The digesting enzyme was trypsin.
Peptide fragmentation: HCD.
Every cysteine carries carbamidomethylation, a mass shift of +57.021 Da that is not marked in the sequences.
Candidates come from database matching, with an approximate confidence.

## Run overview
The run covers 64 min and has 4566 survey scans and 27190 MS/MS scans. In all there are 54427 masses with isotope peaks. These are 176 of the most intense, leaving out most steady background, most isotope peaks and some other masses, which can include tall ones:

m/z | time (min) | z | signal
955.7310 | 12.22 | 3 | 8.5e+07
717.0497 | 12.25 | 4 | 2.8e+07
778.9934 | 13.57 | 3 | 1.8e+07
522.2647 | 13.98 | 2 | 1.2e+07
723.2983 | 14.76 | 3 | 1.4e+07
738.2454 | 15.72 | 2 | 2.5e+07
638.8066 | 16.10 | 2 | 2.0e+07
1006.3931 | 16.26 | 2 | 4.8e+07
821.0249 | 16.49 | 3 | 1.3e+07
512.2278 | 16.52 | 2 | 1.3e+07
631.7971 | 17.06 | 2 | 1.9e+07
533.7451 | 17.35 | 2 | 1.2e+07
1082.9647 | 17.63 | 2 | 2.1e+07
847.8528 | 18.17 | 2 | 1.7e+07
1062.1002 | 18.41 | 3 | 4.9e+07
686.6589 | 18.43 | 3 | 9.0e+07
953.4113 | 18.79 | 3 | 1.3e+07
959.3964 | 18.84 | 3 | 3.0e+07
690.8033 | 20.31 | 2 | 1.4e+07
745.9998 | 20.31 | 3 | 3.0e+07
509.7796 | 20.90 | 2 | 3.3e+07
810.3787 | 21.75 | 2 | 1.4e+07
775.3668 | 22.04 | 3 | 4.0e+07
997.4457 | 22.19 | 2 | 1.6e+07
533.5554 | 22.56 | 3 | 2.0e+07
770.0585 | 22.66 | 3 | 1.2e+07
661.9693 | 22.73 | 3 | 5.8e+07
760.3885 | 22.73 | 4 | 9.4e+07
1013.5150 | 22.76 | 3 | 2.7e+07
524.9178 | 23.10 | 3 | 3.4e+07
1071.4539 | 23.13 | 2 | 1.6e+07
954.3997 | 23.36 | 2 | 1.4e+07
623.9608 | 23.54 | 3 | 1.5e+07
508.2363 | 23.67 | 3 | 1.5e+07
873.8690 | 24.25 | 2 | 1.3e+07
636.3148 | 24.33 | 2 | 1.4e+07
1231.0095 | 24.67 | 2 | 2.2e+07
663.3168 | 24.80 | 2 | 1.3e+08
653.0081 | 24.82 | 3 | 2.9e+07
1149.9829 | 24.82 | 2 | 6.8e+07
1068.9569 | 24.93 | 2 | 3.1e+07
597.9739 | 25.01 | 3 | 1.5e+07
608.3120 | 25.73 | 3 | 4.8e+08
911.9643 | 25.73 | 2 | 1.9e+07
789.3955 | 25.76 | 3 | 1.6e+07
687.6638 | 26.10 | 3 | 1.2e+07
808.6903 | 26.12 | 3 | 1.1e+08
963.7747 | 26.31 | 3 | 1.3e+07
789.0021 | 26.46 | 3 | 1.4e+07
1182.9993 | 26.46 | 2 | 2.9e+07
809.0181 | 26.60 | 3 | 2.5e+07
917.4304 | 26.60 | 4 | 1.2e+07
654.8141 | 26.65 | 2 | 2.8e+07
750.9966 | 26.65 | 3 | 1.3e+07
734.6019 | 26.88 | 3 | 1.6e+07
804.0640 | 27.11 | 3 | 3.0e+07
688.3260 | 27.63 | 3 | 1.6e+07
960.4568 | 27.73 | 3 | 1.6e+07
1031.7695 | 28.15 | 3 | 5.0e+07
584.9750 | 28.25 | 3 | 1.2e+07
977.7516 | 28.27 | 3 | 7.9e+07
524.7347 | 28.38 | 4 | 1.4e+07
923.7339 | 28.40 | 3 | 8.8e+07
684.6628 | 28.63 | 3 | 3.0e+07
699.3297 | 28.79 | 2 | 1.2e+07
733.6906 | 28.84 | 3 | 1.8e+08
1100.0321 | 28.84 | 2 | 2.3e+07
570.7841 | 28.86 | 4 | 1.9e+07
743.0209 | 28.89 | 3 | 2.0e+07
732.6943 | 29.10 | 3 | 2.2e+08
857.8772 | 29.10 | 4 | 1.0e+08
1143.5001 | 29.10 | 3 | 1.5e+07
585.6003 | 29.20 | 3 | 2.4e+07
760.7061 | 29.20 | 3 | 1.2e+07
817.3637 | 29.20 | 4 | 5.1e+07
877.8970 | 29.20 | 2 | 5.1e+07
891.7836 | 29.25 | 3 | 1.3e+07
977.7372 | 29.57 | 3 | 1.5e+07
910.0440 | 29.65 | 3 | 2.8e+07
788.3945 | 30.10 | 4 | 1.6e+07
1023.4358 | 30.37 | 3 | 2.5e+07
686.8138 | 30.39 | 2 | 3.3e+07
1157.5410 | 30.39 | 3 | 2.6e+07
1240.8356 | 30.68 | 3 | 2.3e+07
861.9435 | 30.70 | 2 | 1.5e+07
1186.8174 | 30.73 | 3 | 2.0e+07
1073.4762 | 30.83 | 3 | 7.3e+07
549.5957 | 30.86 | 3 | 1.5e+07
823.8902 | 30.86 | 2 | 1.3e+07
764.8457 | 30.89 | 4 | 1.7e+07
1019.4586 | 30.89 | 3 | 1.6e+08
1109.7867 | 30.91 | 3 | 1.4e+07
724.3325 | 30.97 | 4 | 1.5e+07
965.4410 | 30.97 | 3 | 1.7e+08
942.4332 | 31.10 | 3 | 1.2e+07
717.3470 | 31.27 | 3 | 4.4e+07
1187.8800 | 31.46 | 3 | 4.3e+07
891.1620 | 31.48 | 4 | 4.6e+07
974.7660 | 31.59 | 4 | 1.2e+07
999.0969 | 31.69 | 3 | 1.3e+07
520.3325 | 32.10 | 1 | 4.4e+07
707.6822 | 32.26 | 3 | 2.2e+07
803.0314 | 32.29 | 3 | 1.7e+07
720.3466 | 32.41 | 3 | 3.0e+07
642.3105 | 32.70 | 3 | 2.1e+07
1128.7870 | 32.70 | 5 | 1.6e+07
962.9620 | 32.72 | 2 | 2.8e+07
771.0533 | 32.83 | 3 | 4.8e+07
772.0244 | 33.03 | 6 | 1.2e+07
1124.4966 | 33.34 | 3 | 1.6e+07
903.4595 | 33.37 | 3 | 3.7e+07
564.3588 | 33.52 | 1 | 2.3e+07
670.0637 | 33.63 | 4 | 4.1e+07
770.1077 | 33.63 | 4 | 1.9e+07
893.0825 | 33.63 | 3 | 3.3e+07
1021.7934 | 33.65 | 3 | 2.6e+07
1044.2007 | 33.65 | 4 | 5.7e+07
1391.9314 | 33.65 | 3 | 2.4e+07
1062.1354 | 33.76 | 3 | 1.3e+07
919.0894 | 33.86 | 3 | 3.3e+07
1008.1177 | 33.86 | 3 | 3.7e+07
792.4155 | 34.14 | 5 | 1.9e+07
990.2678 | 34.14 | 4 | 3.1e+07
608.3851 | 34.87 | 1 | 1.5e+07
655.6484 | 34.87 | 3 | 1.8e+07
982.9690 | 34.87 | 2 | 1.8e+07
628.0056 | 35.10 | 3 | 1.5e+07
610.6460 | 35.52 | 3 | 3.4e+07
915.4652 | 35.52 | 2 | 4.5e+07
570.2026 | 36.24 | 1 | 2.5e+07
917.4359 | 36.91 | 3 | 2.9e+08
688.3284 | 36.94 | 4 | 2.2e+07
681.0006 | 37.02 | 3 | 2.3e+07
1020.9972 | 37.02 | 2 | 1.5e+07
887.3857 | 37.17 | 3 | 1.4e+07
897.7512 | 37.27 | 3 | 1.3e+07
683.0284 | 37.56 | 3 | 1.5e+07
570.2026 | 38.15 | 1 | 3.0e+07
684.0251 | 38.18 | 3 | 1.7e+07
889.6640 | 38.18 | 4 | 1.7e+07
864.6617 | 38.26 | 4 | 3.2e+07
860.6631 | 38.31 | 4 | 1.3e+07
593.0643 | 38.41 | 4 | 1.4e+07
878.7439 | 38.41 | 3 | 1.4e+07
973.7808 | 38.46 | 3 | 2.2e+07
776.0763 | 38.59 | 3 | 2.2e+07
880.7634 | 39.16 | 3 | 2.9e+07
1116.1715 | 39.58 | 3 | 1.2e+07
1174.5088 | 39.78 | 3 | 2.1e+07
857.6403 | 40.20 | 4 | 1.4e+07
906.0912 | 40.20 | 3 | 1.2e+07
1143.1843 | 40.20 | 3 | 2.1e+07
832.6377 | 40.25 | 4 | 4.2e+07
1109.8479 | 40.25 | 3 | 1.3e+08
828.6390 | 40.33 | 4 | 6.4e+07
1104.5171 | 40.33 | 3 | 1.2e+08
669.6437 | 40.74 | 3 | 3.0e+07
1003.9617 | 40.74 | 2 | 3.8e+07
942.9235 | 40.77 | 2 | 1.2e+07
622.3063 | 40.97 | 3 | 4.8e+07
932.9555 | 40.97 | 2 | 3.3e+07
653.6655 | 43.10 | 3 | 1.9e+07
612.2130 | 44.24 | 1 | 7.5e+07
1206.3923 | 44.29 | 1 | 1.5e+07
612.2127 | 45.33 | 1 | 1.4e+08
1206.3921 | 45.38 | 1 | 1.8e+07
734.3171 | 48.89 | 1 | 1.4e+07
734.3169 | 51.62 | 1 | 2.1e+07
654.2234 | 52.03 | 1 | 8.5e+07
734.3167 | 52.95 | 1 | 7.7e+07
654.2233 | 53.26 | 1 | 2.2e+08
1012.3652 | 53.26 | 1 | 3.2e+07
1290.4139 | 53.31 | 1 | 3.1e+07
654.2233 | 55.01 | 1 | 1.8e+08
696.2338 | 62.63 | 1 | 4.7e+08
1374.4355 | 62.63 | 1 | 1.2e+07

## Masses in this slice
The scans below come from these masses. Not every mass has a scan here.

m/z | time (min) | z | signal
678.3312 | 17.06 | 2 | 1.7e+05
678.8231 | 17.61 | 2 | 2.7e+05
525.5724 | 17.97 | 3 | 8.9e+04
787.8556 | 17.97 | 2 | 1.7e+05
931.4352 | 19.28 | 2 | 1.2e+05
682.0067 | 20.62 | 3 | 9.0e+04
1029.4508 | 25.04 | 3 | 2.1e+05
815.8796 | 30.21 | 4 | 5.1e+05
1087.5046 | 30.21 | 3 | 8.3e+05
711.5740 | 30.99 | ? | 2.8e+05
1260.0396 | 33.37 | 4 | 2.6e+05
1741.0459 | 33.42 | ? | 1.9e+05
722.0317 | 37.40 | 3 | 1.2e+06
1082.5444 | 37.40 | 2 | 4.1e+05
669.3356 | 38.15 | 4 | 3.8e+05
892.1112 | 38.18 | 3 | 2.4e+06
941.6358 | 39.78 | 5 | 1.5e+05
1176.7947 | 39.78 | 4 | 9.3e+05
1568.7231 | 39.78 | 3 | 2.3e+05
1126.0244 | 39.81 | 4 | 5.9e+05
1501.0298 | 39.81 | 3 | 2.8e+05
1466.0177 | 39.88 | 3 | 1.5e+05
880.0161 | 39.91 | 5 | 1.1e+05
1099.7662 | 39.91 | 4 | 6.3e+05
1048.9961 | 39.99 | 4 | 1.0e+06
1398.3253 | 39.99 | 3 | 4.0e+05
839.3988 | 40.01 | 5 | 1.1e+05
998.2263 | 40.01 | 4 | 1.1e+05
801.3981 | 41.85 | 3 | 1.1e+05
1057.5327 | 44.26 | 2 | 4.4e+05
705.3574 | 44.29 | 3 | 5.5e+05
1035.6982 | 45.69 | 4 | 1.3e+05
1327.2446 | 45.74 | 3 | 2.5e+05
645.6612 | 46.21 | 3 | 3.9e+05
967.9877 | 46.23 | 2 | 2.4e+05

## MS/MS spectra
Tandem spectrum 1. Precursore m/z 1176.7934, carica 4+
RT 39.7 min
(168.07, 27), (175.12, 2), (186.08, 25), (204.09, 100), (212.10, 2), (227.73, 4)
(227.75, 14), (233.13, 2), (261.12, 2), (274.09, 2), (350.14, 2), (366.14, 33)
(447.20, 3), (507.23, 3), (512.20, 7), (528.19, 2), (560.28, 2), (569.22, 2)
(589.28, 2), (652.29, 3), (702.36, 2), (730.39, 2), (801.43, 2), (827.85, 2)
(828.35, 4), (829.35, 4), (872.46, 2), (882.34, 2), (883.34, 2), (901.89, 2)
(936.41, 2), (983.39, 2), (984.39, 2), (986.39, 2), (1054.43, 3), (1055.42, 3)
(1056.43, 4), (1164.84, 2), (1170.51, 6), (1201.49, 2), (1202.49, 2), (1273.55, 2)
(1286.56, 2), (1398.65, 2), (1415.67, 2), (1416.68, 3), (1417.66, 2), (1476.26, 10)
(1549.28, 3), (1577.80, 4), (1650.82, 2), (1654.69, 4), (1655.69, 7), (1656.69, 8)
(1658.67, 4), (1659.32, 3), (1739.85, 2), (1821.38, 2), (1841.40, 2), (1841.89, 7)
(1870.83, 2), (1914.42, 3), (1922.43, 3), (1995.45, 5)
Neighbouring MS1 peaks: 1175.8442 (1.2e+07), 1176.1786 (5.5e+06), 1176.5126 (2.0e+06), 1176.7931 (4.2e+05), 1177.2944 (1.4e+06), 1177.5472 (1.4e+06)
Candidate: AAPYWIVAPHNLVLSPGENGTLICR, glycosylated (about 1956 Da of glycan, composition uncertain) - 0.90
Annotated peaks: oxonium HexNAc-2H2O at 168.07; y1 at 175.12; oxonium HexNAc-H2O at 186.08; oxonium HexNAc at 204.09; internal PY-CO at 233.13; internal PY at 261.12; oxonium HexHexNAc at 366.14; internal PYW at 447.20; oxonium HexHexNAcFuc at 512.20; oxonium Hex2HexNAc at 528.19; internal PYWI at 560.28; b5 at 589.28; b6 at 702.36; internal PYWIVA at 730.39; b7 at 801.43; b8 at 872.46; Y1^2 at 1476.26; Y1+Fuc^2 at 1549.28; Y2^2 at 1577.80; Y2+Fuc^2 at 1650.82; Y4^2 at 1739.85

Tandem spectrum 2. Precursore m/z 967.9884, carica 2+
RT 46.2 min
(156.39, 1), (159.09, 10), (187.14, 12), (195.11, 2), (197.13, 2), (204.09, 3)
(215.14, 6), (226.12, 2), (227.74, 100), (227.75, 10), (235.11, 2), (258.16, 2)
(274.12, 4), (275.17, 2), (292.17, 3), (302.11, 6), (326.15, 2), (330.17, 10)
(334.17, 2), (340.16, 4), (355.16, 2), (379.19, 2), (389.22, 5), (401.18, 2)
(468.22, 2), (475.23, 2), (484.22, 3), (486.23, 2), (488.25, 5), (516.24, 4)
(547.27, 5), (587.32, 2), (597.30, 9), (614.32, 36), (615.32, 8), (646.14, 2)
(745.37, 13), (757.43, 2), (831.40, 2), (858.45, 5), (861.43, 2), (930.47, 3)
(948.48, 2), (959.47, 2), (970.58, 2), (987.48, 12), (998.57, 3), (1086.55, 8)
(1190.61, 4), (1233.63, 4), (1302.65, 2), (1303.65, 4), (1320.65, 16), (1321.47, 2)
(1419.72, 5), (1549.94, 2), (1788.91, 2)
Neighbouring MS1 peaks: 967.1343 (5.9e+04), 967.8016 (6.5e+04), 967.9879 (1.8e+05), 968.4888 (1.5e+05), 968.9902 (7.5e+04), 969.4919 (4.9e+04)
Candidate: TIDWVSFVEIMPQNQK - 0.99
Annotated peaks: immonium W at 159.09; a2 at 187.14; b2-H2O at 197.13; b2 at 215.14; internal PQ at 226.12; internal SF at 235.11; internal DW-CO at 274.12; y2 at 275.17; internal DW at 302.11; b3 at 330.17; internal VSF at 334.17; internal PQN at 340.16; y3 at 389.22; internal DWV at 401.18; internal PQNQ at 468.22; a4 at 488.25; b4 at 516.24; a5 at 587.32; b5-H2O at 597.30; y5 at 614.32; b5 at 615.32; y6 at 745.37; b7-H2O at 831.40; y7 at 858.45; b8-H2O at 930.47; b8 at 948.48; p-NH3^2 at 959.47; y8 at 987.48; y9 at 1086.55; b10 at 1190.61; y10 at 1233.63; y11-H2O at 1302.65; b11-H2O at 1303.65; y11 at 1320.65; y12 at 1419.72

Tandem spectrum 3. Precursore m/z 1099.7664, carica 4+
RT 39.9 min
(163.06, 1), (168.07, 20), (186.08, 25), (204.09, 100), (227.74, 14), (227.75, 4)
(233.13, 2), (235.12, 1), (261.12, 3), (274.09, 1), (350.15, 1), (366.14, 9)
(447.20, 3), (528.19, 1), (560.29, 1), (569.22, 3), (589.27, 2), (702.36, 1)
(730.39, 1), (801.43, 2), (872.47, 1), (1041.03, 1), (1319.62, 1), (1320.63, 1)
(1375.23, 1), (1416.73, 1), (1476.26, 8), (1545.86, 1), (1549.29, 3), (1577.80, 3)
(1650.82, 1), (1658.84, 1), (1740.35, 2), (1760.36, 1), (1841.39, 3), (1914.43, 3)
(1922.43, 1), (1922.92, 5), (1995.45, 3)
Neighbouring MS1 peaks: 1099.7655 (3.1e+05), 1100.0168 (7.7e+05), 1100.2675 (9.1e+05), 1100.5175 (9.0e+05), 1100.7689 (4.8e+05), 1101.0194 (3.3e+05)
Candidate: AAPYWIVAPHNLVLSPGEN[+1647.6132]GTLICR - 0.90
Annotated peaks: oxonium HexNAc-2H2O at 168.07; oxonium HexNAc-H2O at 186.08; oxonium HexNAc at 204.09; internal PY-CO at 233.13; internal PH at 235.12; internal PY at 261.12; oxonium HexHexNAc at 366.14; internal PYW at 447.20; oxonium Hex2HexNAc at 528.19; internal PYWI at 560.29; b5 at 589.27; b6 at 702.36; internal PYWIVA at 730.39; b7 at 801.43; b8 at 872.47; Y1^2 at 1476.26; b14 at 1545.86; Y1+Fuc^2 at 1549.29; Y2^2 at 1577.80; Y2+Fuc^2 at 1650.82; Y3^2 at 1658.84

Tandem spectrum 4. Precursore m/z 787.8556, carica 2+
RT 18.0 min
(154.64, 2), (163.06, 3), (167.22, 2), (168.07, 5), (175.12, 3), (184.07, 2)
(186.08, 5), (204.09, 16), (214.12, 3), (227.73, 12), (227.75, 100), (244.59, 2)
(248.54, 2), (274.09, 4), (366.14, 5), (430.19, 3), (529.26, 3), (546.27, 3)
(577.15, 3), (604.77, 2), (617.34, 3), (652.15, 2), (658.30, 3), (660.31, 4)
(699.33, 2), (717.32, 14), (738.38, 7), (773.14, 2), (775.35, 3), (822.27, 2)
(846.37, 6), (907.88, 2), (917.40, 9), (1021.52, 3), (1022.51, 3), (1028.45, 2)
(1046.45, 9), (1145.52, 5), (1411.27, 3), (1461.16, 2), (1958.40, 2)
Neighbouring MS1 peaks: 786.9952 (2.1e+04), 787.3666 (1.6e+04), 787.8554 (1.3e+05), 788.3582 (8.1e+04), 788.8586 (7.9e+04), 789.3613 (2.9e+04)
Candidate: AAASEVEAEGGGGGGGGGGK - 0.90
Annotated peaks: b3 at 214.12; b5 at 430.19; b6 at 529.26; y8 at 546.27; b7 at 658.30; y10 at 660.31; y11 at 717.32; y12 at 846.37; y13 at 917.40; y14-H2O at 1028.45; y14 at 1046.45; y15 at 1145.52

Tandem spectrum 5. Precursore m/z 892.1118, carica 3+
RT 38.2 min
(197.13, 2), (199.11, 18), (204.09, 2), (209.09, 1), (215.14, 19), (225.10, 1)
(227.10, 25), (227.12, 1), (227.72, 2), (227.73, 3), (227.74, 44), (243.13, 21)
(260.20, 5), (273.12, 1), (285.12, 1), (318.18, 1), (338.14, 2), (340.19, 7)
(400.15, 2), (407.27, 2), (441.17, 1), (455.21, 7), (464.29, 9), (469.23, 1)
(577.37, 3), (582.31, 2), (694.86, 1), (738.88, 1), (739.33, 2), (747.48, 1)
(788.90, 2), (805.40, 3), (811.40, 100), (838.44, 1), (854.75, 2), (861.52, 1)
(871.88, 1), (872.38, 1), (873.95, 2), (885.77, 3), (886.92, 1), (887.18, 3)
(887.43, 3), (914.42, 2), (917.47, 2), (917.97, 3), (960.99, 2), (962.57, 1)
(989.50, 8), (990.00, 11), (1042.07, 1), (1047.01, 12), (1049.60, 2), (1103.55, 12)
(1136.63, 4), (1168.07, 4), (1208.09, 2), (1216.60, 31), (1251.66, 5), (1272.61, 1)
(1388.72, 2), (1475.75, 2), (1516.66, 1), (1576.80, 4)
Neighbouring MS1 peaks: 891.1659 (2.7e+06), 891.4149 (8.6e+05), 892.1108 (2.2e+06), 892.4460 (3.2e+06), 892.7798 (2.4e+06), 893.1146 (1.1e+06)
Candidate: IEPELDGSSAVTSHDSSTNGLIGFIK - 0.99
Annotated peaks: internal EP-CO at 199.11; internal EP-H2O at 209.09; a2 at 215.14; internal SH at 225.10; internal EP at 227.10; b2 at 243.13; y2 at 260.20; internal TNG at 273.12; internal IGF at 318.18; b3 at 340.19; y3 at 407.27; internal TSHD at 441.17; internal PELD at 455.21; y4 at 464.29; b4 at 469.23; y5 at 577.37; b5 at 582.31; y13^2 at 694.86; y7 at 747.48; y15^2 at 788.90; y24^3 at 811.40; y16^2 at 838.44; y8 at 861.52; y17^2 at 873.95; y18^2 at 917.47; y18^2 isotope at 917.97; y19^2 at 960.99; y9 at 962.57; y20^2 at 989.50; y20^2 isotope at 990.00; y21^2 at 1047.01; y10 at 1049.60; y22^2 at 1103.55; y11 at 1136.63; y23^2 at 1168.07; y24^2 at 1216.60; y12 at 1251.66; y25-NH3^2 at 1272.61; y13 at 1388.72; y14 at 1475.75; y15 at 1576.80

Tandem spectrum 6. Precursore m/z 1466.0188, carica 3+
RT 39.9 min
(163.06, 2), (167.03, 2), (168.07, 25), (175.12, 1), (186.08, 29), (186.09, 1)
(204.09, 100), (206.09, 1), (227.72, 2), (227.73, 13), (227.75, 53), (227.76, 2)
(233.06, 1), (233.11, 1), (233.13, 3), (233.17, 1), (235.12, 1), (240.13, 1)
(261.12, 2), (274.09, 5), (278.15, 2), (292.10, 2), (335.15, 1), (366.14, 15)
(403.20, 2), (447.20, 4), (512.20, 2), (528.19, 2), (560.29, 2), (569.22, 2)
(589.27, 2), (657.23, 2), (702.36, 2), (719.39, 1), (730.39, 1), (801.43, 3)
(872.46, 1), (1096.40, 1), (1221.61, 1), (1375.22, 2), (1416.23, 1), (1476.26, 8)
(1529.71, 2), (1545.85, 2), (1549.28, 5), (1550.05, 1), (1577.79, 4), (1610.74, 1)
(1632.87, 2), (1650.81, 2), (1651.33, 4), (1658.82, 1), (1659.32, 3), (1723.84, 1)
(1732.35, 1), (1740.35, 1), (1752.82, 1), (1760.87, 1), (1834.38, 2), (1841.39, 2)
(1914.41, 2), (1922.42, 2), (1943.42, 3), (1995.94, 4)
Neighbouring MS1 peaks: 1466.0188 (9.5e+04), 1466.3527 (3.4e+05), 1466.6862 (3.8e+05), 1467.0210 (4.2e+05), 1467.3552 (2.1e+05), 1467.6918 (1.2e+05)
Candidate: AAPYWIVAPHNLVLSPGENGTLICR with an N-glycan of about 1648 Da, composition not settled - 0.90
Annotated peaks: oxonium HexNAc-2H2O at 168.07; y1 at 175.12; oxonium HexNAc-H2O at 186.08; oxonium HexNAc at 204.09; internal PY-CO at 233.13; internal PH at 235.12; b3 at 240.13; internal PY at 261.12; y2 at 335.15; oxonium HexHexNAc at 366.14; b4 at 403.20; internal PYW at 447.20; oxonium HexHexNAcFuc at 512.20; oxonium Hex2HexNAc at 528.19; internal PYWI at 560.29; b5 at 589.27; b6 at 702.36; y6 at 719.39; internal PYWIVA at 730.39; b7 at 801.43; b8 at 872.46; Y1^2 at 1476.26; b14 at 1545.85; Y1+Fuc^2 at 1549.28; Y2^2 at 1577.79; Y2+Fuc^2 at 1650.81; Y2+Fuc^2 isotope at 1651.33; Y3^2 at 1658.82; Y3^2 isotope at 1659.32

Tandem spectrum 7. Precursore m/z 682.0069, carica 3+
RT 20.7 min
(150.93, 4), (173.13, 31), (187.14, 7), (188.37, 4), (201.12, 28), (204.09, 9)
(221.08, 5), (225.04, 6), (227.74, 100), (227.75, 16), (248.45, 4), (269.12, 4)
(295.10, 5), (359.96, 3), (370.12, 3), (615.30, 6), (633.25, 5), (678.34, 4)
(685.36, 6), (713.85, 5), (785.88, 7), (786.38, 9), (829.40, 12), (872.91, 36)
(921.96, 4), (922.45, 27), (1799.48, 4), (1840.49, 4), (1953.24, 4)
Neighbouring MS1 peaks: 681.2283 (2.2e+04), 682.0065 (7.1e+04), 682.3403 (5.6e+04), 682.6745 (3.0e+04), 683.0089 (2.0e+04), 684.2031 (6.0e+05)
Candidate: TVVSSGSAAGEGEARPSTPQR - 0.90
Annotated peaks: a2 at 173.13; b2 at 201.12; y19^3 at 615.30; y13^2 at 678.34; y6 at 685.36; y14^2 at 713.85; y16^2 at 785.88; y16^2 isotope at 786.38; y17^2 at 829.40; y18^2 at 872.91; y19^2 at 922.45

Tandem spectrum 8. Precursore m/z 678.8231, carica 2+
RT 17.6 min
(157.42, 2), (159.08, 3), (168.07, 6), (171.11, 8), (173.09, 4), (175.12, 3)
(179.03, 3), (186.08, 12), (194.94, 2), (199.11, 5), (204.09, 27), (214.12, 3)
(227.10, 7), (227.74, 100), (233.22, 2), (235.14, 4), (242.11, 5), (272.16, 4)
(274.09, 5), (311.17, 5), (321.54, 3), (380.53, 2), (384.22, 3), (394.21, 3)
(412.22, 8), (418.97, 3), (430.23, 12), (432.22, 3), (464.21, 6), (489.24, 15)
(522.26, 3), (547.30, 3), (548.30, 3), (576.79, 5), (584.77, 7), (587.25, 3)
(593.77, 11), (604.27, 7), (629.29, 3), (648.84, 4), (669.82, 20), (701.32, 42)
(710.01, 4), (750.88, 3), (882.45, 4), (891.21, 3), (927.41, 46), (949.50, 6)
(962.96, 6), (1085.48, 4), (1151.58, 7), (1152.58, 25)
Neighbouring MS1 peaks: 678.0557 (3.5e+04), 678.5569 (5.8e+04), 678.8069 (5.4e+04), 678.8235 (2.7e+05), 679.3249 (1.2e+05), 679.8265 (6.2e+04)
Candidate: VATGTPEPN[+0.9840]GGGGNK - 0.99
Annotated peaks: internal TG at 159.08; b2 at 171.11; internal AT at 173.09; internal TP at 199.11; internal PE at 227.10; b3 at 272.16; b4-H2O at 311.17; b5-H2O at 412.22; b5 at 430.23; y5 at 432.22; y10^2 at 464.21; y6 at 489.24; y13-H2O^2 at 584.77; y7-NH3 at 587.25; y13^2 at 593.77; y7 at 604.27; y14^2 at 629.29; p-H2O^2 at 669.82; y8 at 701.32; y10 at 927.41; y12 at 1085.48

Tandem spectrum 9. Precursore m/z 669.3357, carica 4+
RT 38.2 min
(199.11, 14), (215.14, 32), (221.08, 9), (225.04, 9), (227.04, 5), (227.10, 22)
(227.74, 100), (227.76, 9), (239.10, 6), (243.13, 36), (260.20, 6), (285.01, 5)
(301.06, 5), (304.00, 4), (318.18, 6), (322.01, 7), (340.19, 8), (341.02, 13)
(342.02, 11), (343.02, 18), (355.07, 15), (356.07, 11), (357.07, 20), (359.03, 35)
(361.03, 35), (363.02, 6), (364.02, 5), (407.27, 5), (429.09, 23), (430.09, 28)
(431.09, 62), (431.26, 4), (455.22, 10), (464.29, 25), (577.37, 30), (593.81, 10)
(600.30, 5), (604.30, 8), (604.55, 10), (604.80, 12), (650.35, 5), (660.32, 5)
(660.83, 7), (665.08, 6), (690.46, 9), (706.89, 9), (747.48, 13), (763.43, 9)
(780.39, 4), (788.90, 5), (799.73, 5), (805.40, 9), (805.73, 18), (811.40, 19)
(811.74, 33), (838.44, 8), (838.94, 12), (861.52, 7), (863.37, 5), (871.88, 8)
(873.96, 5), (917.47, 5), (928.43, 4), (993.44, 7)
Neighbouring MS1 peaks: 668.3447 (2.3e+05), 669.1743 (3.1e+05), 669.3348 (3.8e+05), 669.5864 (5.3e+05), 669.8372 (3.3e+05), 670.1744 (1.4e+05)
The same neutral mass as scan 5, at another charge and at about the same time. Recurring here: scan 5's y5, y7, y8, y15^2, y16^2, y17^2, y18^2 and y24^3.
Candidate: IEPELDGSSAVTSHDSSTNGLIGFIK - 0.99
Annotated peaks: a2 at 215.14; b2 at 243.13; y2 at 260.20; internal IGF at 318.18; b3 at 340.19; y3 at 407.27; y8^2 at 431.26; internal PELD at 455.22; y4 at 464.29; y5 at 577.37; p-NH3^4 at 665.08; y6 at 690.46; y7 at 747.48; y15-NH3^2 at 780.39; y15^2 at 788.90; y24^3 at 811.40; y24^3 isotope at 811.74; y16^2 at 838.44; y16^2 isotope at 838.94; y8 at 861.52; y17^2 at 873.96; y18^2 at 917.47; b9 at 928.43

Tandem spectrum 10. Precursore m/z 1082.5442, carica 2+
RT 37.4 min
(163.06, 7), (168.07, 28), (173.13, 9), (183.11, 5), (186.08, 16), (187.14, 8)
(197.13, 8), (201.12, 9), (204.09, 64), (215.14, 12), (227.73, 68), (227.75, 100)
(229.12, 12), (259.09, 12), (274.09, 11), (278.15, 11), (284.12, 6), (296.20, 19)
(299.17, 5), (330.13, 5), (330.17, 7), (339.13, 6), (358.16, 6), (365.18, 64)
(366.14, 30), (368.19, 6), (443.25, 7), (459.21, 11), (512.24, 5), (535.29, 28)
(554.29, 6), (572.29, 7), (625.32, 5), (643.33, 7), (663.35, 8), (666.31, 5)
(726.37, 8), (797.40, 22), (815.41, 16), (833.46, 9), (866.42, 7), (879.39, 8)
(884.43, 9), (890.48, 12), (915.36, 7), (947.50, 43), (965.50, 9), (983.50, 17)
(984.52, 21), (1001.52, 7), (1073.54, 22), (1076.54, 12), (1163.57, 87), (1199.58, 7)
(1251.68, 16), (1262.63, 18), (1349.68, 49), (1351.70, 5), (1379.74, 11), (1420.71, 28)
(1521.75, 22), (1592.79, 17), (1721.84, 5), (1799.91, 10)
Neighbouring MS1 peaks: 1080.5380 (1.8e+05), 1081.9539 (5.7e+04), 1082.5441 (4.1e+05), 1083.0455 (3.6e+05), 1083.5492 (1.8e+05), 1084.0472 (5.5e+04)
Candidate: LTVEEATASVSEGGGLQGISMK - 0.99
Annotated peaks: internal TV-CO at 173.13; internal TV-H2O at 183.11; a2 at 187.14; b2-H2O at 197.13; internal TV at 201.12; b2 at 215.14; internal VE at 229.12; internal EE at 259.09; y2 at 278.15; b3-H2O at 296.20; internal GLQ at 299.17; internal EEA at 330.13; internal TVE at 330.17; internal VEE at 358.16; y3 at 365.18; b4 at 443.25; internal TVEE at 459.21; y5 at 535.29; b5-H2O at 554.29; b5 at 572.29; b6-H2O at 625.32; b6 at 643.33; y6 at 663.35; b7-H2O at 726.37; b8-H2O at 797.40; b8 at 815.41; y8 at 833.46; b9-H2O at 884.43; y9 at 890.48; y10 at 947.50; b10-H2O at 983.50; b10 at 1001.52; p-H2O^2 at 1073.54; y11 at 1076.54; y12 at 1163.57; b12-H2O at 1199.58; y13 at 1262.63; y14 at 1349.68; y15 at 1420.71; y16 at 1521.75; y17 at 1592.79; y18 at 1721.84; b19 at 1799.91

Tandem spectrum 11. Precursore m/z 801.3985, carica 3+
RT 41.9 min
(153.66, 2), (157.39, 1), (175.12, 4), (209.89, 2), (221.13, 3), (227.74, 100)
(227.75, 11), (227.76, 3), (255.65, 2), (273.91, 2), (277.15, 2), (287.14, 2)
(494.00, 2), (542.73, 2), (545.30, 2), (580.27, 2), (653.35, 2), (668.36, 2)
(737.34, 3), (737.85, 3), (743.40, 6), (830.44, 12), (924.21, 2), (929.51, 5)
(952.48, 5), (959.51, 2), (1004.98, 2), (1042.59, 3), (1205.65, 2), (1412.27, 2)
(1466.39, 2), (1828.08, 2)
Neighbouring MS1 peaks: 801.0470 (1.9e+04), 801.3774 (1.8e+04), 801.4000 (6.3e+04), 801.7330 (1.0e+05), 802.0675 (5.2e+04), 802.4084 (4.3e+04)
Candidate: TFCFANSGQALYLVSPTEIQR - 0.90
Annotated peaks: y1 at 175.12; a2 at 221.13; y4 at 545.30; y6 at 743.40; y7 at 830.44; y8 at 929.51; y9 at 1042.59; y10 at 1205.65

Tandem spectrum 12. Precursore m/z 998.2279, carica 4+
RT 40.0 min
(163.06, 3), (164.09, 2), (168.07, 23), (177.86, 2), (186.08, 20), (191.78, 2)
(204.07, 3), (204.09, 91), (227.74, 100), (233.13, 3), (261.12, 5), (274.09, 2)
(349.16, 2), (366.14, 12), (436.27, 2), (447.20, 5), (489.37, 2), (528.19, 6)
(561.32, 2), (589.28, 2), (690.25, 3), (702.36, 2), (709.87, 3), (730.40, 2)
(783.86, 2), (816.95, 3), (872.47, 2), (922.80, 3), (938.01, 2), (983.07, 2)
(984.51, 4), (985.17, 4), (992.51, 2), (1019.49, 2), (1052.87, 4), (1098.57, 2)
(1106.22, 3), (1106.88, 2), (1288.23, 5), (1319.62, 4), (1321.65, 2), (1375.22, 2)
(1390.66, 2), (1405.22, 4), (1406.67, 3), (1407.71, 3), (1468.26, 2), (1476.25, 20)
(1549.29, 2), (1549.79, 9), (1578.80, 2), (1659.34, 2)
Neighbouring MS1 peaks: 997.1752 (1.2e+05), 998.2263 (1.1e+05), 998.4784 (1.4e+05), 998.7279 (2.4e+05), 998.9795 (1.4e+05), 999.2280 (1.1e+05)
Candidate: AAPYWIVAPHNLVLSPGEN[+1241.4545]GTLICR - 0.90
Annotated peaks: oxonium HexNAc-2H2O at 168.07; oxonium HexNAc-H2O at 186.08; oxonium HexNAc at 204.09; internal PY-CO at 233.13; internal PY at 261.12; oxonium HexHexNAc at 366.14; internal PYW at 447.20; oxonium Hex2HexNAc at 528.19; y4 at 561.32; b5 at 589.28; b6 at 702.36; b15^2 at 816.95; b8 at 872.47; Y1^3 at 984.51; y9 at 1019.49; Y3^3 at 1106.22; Y1^2 at 1476.25; Y1+Fuc^2 at 1549.29

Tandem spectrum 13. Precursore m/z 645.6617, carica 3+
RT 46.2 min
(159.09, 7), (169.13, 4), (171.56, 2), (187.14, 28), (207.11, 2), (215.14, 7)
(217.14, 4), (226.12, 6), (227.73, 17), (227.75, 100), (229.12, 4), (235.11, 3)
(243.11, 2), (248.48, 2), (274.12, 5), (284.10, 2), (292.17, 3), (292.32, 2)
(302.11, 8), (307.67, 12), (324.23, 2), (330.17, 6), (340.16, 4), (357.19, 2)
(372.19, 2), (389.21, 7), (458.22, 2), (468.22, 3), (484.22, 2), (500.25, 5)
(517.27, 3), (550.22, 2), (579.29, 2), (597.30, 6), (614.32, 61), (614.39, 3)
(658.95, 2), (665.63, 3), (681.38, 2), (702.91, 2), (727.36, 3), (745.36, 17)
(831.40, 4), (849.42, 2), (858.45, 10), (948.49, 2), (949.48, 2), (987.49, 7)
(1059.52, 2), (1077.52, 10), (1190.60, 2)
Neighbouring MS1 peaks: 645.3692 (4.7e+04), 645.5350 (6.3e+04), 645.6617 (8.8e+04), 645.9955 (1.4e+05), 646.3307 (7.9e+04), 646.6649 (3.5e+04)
Same neutral mass as scan 2, at another charge and at about the same time. Shared peaks include scan 2's b3, b8, b10, y3, y5, y6, y7 and y8.
Candidate: TIDWVSFVEIMPQNQK - 0.99
Annotated peaks: immonium W at 159.09; a2 at 187.14; internal SF-CO at 207.11; b2 at 215.14; internal PQ at 226.12; internal ID at 229.12; internal SF at 235.11; internal QN at 243.11; internal DW-CO at 274.12; internal DW at 302.11; y5^2 at 307.67; b3 at 330.17; internal PQN at 340.16; y3-NH3 at 372.19; y3 at 389.21; internal PQNQ at 468.22; y4-NH3 at 500.25; y4 at 517.27; b5-H2O at 597.30; y5 at 614.32; y6 at 745.36; b7-H2O at 831.40; b7 at 849.42; y7 at 858.45; b8 at 948.49; y8 at 987.49; b9-H2O at 1059.52; b9 at 1077.52; b10 at 1190.60

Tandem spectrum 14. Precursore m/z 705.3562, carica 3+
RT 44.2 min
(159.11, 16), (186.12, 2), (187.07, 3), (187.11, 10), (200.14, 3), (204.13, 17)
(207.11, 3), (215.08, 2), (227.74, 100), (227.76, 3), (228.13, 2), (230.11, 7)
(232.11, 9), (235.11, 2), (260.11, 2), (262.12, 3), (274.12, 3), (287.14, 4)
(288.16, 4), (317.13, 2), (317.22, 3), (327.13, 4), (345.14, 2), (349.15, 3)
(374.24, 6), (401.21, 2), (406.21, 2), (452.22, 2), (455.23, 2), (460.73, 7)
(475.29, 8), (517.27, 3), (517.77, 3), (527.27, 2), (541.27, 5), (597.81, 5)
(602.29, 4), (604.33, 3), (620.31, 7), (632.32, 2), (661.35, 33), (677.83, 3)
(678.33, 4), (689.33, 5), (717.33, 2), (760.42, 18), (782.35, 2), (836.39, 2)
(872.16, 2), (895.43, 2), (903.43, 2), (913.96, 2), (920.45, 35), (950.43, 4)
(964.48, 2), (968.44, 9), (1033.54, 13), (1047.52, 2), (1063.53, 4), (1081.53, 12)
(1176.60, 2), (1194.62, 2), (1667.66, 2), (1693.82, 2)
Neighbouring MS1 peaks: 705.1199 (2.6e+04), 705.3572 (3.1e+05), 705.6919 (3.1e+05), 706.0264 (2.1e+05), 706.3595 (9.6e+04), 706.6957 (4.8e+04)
Candidate: SVTQGFSFNILCVGETGIGK - 0.99
Annotated peaks: y3^2 at 159.11; y2-H2O at 186.12; internal GE at 187.07; b2 at 187.11; internal NI-CO at 200.14; y2 at 204.13; internal FS-CO at 207.11; internal NI at 228.13; internal TQ at 230.11; internal CV-CO at 232.11; internal FS at 235.11; internal CV at 260.11; internal FN at 262.12; internal LC at 274.12; internal TQG at 287.14; b3 at 288.16; internal CVG at 317.13; y3 at 317.22; internal GETG at 345.14; internal SFN at 349.15; y4 at 374.24; y9-NH3^2 at 452.22; b5-H2O at 455.23; y9^2 at 460.73; y5 at 475.29; y10^2 at 517.27; y10^2 isotope at 517.77; b6-H2O at 602.29; y6 at 604.33; b6 at 620.31; y7 at 661.35; b7-H2O at 689.33; y8 at 760.42; b8-H2O at 836.39; y9-NH3 at 903.43; y17^2 at 913.96; y9 at 920.45; b9-H2O at 950.43; y18^2 at 964.48; b9 at 968.44; y10 at 1033.54; b10-H2O at 1063.53; b10 at 1081.53; b11-H2O at 1176.60; b11 at 1194.62

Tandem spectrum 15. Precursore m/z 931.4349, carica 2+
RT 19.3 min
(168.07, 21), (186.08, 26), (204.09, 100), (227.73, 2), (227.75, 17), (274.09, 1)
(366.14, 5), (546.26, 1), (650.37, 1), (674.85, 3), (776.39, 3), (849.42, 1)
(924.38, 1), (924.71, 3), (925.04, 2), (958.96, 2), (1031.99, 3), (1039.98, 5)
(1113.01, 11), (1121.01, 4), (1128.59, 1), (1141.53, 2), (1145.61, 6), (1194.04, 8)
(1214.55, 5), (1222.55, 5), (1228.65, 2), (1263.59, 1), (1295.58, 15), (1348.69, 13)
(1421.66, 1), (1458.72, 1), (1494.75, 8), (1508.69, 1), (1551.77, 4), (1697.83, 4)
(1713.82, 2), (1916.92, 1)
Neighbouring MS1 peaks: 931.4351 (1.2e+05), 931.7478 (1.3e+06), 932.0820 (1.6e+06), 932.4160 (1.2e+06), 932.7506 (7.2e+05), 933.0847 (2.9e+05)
Candidate: AGGPASGTGSATSGGTVGEQGR - 0.60
Annotated peaks: y5 at 546.26; y14 at 1263.59; y16 at 1421.66; y17 at 1508.69

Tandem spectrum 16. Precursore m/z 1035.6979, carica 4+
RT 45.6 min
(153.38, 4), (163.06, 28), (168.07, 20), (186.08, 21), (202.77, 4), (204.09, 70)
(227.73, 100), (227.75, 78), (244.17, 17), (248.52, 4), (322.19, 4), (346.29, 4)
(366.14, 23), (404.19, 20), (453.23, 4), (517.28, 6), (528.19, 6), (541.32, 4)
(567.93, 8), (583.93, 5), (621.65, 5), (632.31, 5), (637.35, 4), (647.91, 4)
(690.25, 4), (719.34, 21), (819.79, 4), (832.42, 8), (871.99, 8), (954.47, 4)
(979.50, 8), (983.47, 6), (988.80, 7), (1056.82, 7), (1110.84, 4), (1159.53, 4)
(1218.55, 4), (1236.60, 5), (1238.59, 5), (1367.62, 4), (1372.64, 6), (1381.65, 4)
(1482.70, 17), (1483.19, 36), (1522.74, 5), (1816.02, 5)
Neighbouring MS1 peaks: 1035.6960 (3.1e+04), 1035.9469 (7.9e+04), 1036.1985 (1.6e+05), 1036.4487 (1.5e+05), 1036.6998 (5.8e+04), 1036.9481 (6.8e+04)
Candidate: not identified

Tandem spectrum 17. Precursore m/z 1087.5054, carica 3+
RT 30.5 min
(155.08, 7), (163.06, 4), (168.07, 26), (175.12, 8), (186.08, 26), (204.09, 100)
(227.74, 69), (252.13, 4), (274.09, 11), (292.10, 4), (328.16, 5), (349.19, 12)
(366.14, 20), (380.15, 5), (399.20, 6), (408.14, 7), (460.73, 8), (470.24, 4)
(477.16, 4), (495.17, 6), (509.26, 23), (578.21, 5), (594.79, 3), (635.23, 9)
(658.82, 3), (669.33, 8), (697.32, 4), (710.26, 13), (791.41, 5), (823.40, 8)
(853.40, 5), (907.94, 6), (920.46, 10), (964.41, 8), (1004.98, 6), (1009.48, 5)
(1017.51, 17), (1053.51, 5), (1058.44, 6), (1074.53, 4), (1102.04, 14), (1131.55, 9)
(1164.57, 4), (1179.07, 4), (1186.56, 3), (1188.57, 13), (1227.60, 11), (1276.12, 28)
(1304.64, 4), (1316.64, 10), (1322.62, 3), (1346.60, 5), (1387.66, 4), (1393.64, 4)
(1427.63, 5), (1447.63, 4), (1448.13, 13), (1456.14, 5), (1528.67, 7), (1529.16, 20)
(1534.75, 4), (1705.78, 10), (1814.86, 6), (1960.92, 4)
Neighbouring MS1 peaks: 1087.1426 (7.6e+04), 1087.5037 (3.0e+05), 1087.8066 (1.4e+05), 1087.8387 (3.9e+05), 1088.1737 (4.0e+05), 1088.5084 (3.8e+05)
Candidate: [+42.0106]-SDYSTGGPPPGPPPPAGGGGGAAGAGGGPPPGPPGAGDR - 0.99
Annotated peaks: y1 at 175.12; internal GPP at 252.13; internal GPPP at 349.19; a3 at 380.15; b3 at 408.14; y10^2 at 460.73; b4-H2O at 477.16; b4 at 495.17; y11^2 at 509.26; b5-H2O at 578.21; y14^2 at 594.79; b6-H2O at 635.23; y16^2 at 658.82; y7 at 669.33; b7 at 710.26; y9 at 823.40; y24^2 at 907.94; y10 at 920.46; y26^2 at 1004.98; y11 at 1017.51; y27^2 at 1053.51; b11 at 1058.44; y12 at 1074.53; y28^2 at 1102.04; y13 at 1131.55; y30^2 at 1179.07; y14 at 1188.57; y31^2 at 1227.60; y32^2 at 1276.12; y33^2 at 1304.64; y16 at 1316.64; y17 at 1387.66; y24 at 1814.86

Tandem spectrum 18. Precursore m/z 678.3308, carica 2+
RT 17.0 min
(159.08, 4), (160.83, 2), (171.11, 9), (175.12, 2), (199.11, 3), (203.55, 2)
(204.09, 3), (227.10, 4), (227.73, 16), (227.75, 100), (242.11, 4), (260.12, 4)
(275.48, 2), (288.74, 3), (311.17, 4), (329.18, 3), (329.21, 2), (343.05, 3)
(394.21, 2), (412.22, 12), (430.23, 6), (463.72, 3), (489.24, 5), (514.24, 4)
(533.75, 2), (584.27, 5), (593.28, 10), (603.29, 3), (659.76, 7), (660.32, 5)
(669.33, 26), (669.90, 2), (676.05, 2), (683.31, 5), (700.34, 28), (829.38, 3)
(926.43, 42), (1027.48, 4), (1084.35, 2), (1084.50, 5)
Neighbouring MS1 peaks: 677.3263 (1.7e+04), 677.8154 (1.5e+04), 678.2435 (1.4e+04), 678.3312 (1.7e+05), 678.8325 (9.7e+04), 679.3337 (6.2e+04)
Relative to scan 8, this peptide measures about 0.98 Da lighter. Recurring here: that scan's b2, b5 and y6. Moved by the same mass, divided by the ion's charge: that scan's y7 to 603.29, y8 to 700.34, y10 to 926.43, y10^2 to 463.72, y12 to 1084.50.
Candidate: VATGTPEPNGGGGNK - 0.99
Annotated peaks: internal TG at 159.08; b2 at 171.11; internal TP at 199.11; internal PE at 227.10; internal TGT-H2O at 242.11; internal TGT at 260.12; b4-H2O at 311.17; b4 at 329.18; b5-H2O at 412.22; b5 at 430.23; y10^2 at 463.72; y6 at 489.24; y11^2 at 514.24; y12-H2O^2 at 533.75; y13-H2O^2 at 584.27; y13^2 at 593.28; y7 at 603.29; p-H2O^2 at 669.33; y8-NH3 at 683.31; y8 at 700.34; y9 at 829.38; y10 at 926.43; y11 at 1027.48; y12 at 1084.50

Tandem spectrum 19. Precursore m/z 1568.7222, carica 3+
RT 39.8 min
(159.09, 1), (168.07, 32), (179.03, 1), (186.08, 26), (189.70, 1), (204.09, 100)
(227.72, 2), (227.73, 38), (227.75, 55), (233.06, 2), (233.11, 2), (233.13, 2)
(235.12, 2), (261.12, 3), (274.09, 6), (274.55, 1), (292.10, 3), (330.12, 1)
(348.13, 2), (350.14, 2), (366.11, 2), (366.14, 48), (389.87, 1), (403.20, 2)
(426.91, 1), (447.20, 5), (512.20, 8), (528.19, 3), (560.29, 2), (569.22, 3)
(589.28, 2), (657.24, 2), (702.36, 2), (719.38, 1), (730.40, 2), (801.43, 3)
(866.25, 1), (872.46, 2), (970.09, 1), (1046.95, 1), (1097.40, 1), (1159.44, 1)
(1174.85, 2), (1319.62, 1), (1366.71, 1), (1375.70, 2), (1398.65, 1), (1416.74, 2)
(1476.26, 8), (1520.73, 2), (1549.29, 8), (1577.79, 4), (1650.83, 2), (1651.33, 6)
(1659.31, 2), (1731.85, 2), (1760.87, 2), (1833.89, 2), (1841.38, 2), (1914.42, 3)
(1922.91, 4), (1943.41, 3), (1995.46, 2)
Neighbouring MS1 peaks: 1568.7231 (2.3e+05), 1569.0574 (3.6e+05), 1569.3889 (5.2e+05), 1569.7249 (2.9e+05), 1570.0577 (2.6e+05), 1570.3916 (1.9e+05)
Candidate: AAPYWIVAPHNLVLSPGENGTLICR carrying about 1956 Da of N-glycan of unsettled composition - 0.90
Annotated peaks: immonium W at 159.09; oxonium HexNAc-2H2O at 168.07; oxonium HexNAc-H2O at 186.08; oxonium HexNAc at 204.09; internal PY-CO at 233.13; internal PH at 235.12; internal PY at 261.12; oxonium HexHexNAc at 366.14; b4 at 403.20; internal PYW at 447.20; oxonium HexHexNAcFuc at 512.20; oxonium Hex2HexNAc at 528.19; internal PYWI at 560.29; b5 at 589.28; b6 at 702.36; y6 at 719.38; b7 at 801.43; b8 at 872.46; Y1^2 at 1476.26; Y1+Fuc^2 at 1549.29; Y2^2 at 1577.79; Y2+Fuc^2 at 1650.83; Y2+Fuc^2 isotope at 1651.33

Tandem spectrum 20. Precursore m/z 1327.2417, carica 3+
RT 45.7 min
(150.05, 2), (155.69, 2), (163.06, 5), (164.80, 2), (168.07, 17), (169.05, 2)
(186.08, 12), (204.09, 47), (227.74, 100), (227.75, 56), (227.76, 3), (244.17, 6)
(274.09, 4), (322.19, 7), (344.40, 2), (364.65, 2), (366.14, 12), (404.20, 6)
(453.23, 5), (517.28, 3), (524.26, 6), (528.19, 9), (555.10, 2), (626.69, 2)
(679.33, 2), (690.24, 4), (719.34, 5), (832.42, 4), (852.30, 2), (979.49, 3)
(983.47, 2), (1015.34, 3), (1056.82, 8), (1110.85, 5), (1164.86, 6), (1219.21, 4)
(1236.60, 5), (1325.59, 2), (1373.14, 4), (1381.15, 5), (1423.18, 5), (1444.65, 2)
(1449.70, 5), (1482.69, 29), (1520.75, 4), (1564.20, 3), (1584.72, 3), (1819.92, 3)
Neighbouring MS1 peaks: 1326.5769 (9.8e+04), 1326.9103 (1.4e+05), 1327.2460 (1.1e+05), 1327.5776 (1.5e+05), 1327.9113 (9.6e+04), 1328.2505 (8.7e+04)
Candidate: AIHMALN[+1216.4229]CCGIAGGVEQFISDICPK with an M+2 precursor - 0.90
Annotated peaks: oxonium HexNAc-2H2O at 168.07; oxonium HexNAc-H2O at 186.08; oxonium HexNAc at 204.09; y2 at 244.17; b3 at 322.19; oxonium HexHexNAc at 366.14; y3 at 404.20; b4 at 453.23; y4 at 517.28; b5 at 524.26; oxonium Hex2HexNAc at 528.19; y6 at 719.34; y7 at 832.42; y8 at 979.49; y10 at 1236.60; Y0^2 at 1381.15; y13 at 1449.70; Y1^2 at 1482.69; y14 at 1520.75

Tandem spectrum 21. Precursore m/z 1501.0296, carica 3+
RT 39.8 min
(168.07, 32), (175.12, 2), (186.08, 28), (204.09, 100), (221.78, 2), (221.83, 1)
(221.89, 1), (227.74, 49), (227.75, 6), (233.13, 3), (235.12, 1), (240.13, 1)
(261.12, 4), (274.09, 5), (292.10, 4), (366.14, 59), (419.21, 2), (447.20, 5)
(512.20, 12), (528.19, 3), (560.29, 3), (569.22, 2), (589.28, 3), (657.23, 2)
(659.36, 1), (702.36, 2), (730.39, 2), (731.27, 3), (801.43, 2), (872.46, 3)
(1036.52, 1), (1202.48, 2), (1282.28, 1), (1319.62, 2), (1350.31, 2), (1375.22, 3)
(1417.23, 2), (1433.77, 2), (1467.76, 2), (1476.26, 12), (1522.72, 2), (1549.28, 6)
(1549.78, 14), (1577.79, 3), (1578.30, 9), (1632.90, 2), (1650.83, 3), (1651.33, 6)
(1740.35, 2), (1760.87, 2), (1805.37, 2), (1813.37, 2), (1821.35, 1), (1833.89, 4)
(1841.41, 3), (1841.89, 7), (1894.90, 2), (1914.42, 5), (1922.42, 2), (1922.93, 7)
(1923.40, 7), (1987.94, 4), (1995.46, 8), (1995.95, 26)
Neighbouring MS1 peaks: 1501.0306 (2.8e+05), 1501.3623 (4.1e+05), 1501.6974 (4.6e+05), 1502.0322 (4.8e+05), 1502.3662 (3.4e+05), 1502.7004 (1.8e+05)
Candidate: AAPYWIVAPHNLVLSPGENGTLICR with an N-glycan of about 1753 Da, composition not settled - 0.90
Annotated peaks: oxonium HexNAc-2H2O at 168.07; y1 at 175.12; oxonium HexNAc-H2O at 186.08; oxonium HexNAc at 204.09; internal PY-CO at 233.13; internal PH at 235.12; b3 at 240.13; internal PY at 261.12; oxonium HexHexNAc at 366.14; internal PYW at 447.20; oxonium HexHexNAcFuc at 512.20; oxonium Hex2HexNAc at 528.19; internal PYWI at 560.29; b5 at 589.28; internal PYWIV at 659.36; b6 at 702.36; internal PYWIVA at 730.39; b7 at 801.43; b8 at 872.46; Y1^2 at 1476.26; Y1+Fuc^2 at 1549.28; Y1+Fuc^2 isotope at 1549.78; Y2^2 at 1577.79; Y2^2 isotope at 1578.30; b15 at 1632.90; Y2+Fuc^2 at 1650.83; Y2+Fuc^2 isotope at 1651.33

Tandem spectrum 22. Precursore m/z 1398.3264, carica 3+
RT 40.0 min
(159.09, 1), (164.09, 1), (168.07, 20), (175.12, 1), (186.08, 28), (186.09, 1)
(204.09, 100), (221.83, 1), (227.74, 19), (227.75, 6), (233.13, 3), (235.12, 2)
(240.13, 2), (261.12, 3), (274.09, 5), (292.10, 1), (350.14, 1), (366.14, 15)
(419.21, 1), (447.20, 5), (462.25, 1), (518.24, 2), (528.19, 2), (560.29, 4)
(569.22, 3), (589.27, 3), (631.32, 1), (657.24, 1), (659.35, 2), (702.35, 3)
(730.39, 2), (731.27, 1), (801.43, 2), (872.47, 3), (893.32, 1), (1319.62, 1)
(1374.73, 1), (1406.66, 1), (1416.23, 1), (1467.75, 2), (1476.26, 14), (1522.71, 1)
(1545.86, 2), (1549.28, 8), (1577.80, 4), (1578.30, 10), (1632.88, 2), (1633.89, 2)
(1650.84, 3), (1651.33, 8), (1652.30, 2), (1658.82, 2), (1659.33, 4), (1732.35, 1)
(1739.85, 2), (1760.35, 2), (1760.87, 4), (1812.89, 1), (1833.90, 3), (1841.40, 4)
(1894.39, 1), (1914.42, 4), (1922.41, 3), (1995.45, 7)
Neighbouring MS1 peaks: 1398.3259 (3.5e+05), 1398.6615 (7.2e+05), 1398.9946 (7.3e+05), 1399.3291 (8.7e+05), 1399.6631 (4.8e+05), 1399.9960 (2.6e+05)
Candidate: AAPYWIVAPHNLVLSPGENGTLICR, glycosylated (about 1445 Da of glycan, composition uncertain) - 0.90
Annotated peaks: immonium W at 159.09; oxonium HexNAc-2H2O at 168.07; y1 at 175.12; oxonium HexNAc-H2O at 186.08; oxonium HexNAc at 204.09; internal PY-CO at 233.13; internal PH at 235.12; b3 at 240.13; internal PY at 261.12; oxonium HexHexNAc at 366.14; internal PYW at 447.20; internal PHNL at 462.25; internal APYW at 518.24; oxonium Hex2HexNAc at 528.19; internal PYWI at 560.29; b5 at 589.27; internal PYWIV at 659.35; b6 at 702.35; internal PYWIVA at 730.39; b7 at 801.43; b8 at 872.47; Y0^2 at 1374.73; Y1^2 at 1476.26; b14 at 1545.86; Y1+Fuc^2 at 1549.28; Y2^2 at 1577.80; Y2^2 isotope at 1578.30; b15 at 1632.88; b15 isotope at 1633.89; Y2+Fuc^2 at 1650.84; Y2+Fuc^2 isotope at 1651.33; Y3^2 at 1658.82; Y3^2 isotope at 1659.33; Y4^2 at 1739.85

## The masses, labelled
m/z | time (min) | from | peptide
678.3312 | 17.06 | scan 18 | VATGTPEPNGGGGNK
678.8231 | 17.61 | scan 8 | VATGTPEPN[+0.9840]GGGGNK
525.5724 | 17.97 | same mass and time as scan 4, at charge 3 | AAASEVEAEGGGGGGGGGGK
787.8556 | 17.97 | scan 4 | AAASEVEAEGGGGGGGGGGK
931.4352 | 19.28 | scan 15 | AGGPASGTGSATSGGTVGEQGR (uncertain)
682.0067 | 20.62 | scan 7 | TVVSSGSAAGEGEARPSTPQR
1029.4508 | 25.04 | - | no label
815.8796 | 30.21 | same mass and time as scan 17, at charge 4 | [+42.0106]-SDYSTGGPPPGPPPPAGGGGGAAGAGGGPPPGPPGAGDR
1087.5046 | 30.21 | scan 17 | [+42.0106]-SDYSTGGPPPGPPPPAGGGGGAAGAGGGPPPGPPGAGDR
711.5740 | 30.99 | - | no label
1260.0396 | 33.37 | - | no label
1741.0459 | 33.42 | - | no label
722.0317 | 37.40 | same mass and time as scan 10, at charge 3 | LTVEEATASVSEGGGLQGISMK
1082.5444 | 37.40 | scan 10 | LTVEEATASVSEGGGLQGISMK
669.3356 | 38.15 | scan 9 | IEPELDGSSAVTSHDSSTNGLIGFIK
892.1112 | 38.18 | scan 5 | IEPELDGSSAVTSHDSSTNGLIGFIK
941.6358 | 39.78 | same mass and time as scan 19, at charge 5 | AAPYWIVAPHNLVLSPGENGTLICR with an N-glycan of about 1956 Da, composition not settled
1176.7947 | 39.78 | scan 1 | AAPYWIVAPHNLVLSPGENGTLICR, glycosylated (about 1956 Da of glycan, composition uncertain)
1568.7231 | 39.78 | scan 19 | AAPYWIVAPHNLVLSPGENGTLICR with an N-glycan of about 1956 Da, composition not settled
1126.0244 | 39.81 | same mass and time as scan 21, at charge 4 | AAPYWIVAPHNLVLSPGENGTLICR plus an N-glycan near 1753 Da; its composition is open
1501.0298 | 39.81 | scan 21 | AAPYWIVAPHNLVLSPGENGTLICR with an N-glycan of about 1753 Da, composition not settled
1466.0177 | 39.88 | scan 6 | AAPYWIVAPHNLVLSPGENGTLICR carrying about 1648 Da of N-glycan of unsettled composition
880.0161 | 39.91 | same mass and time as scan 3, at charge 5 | AAPYWIVAPHNLVLSPGEN[+1647.6132]GTLICR
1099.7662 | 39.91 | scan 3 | AAPYWIVAPHNLVLSPGEN[+1647.6132]GTLICR
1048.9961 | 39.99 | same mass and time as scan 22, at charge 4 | AAPYWIVAPHNLVLSPGENGTLICR carrying about 1445 Da of N-glycan of unsettled composition
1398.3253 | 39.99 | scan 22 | AAPYWIVAPHNLVLSPGENGTLICR, glycosylated (about 1445 Da of glycan, composition uncertain)
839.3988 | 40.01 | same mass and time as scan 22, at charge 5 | AAPYWIVAPHNLVLSPGENGTLICR, glycosylated (about 1445 Da of glycan, composition uncertain)
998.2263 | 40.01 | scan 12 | AAPYWIVAPHNLVLSPGEN[+1241.4545]GTLICR
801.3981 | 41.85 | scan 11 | TFCFANSGQALYLVSPTEIQR
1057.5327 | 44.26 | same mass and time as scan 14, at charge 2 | SVTQGFSFNILCVGETGIGK
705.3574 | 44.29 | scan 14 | SVTQGFSFNILCVGETGIGK
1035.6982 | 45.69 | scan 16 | no label
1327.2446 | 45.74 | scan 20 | AIHMALN[+1216.4229]CCGIAGGVEQFISDICPK with an M+2 precursor
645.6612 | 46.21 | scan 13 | TIDWVSFVEIMPQNQK
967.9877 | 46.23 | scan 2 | TIDWVSFVEIMPQNQK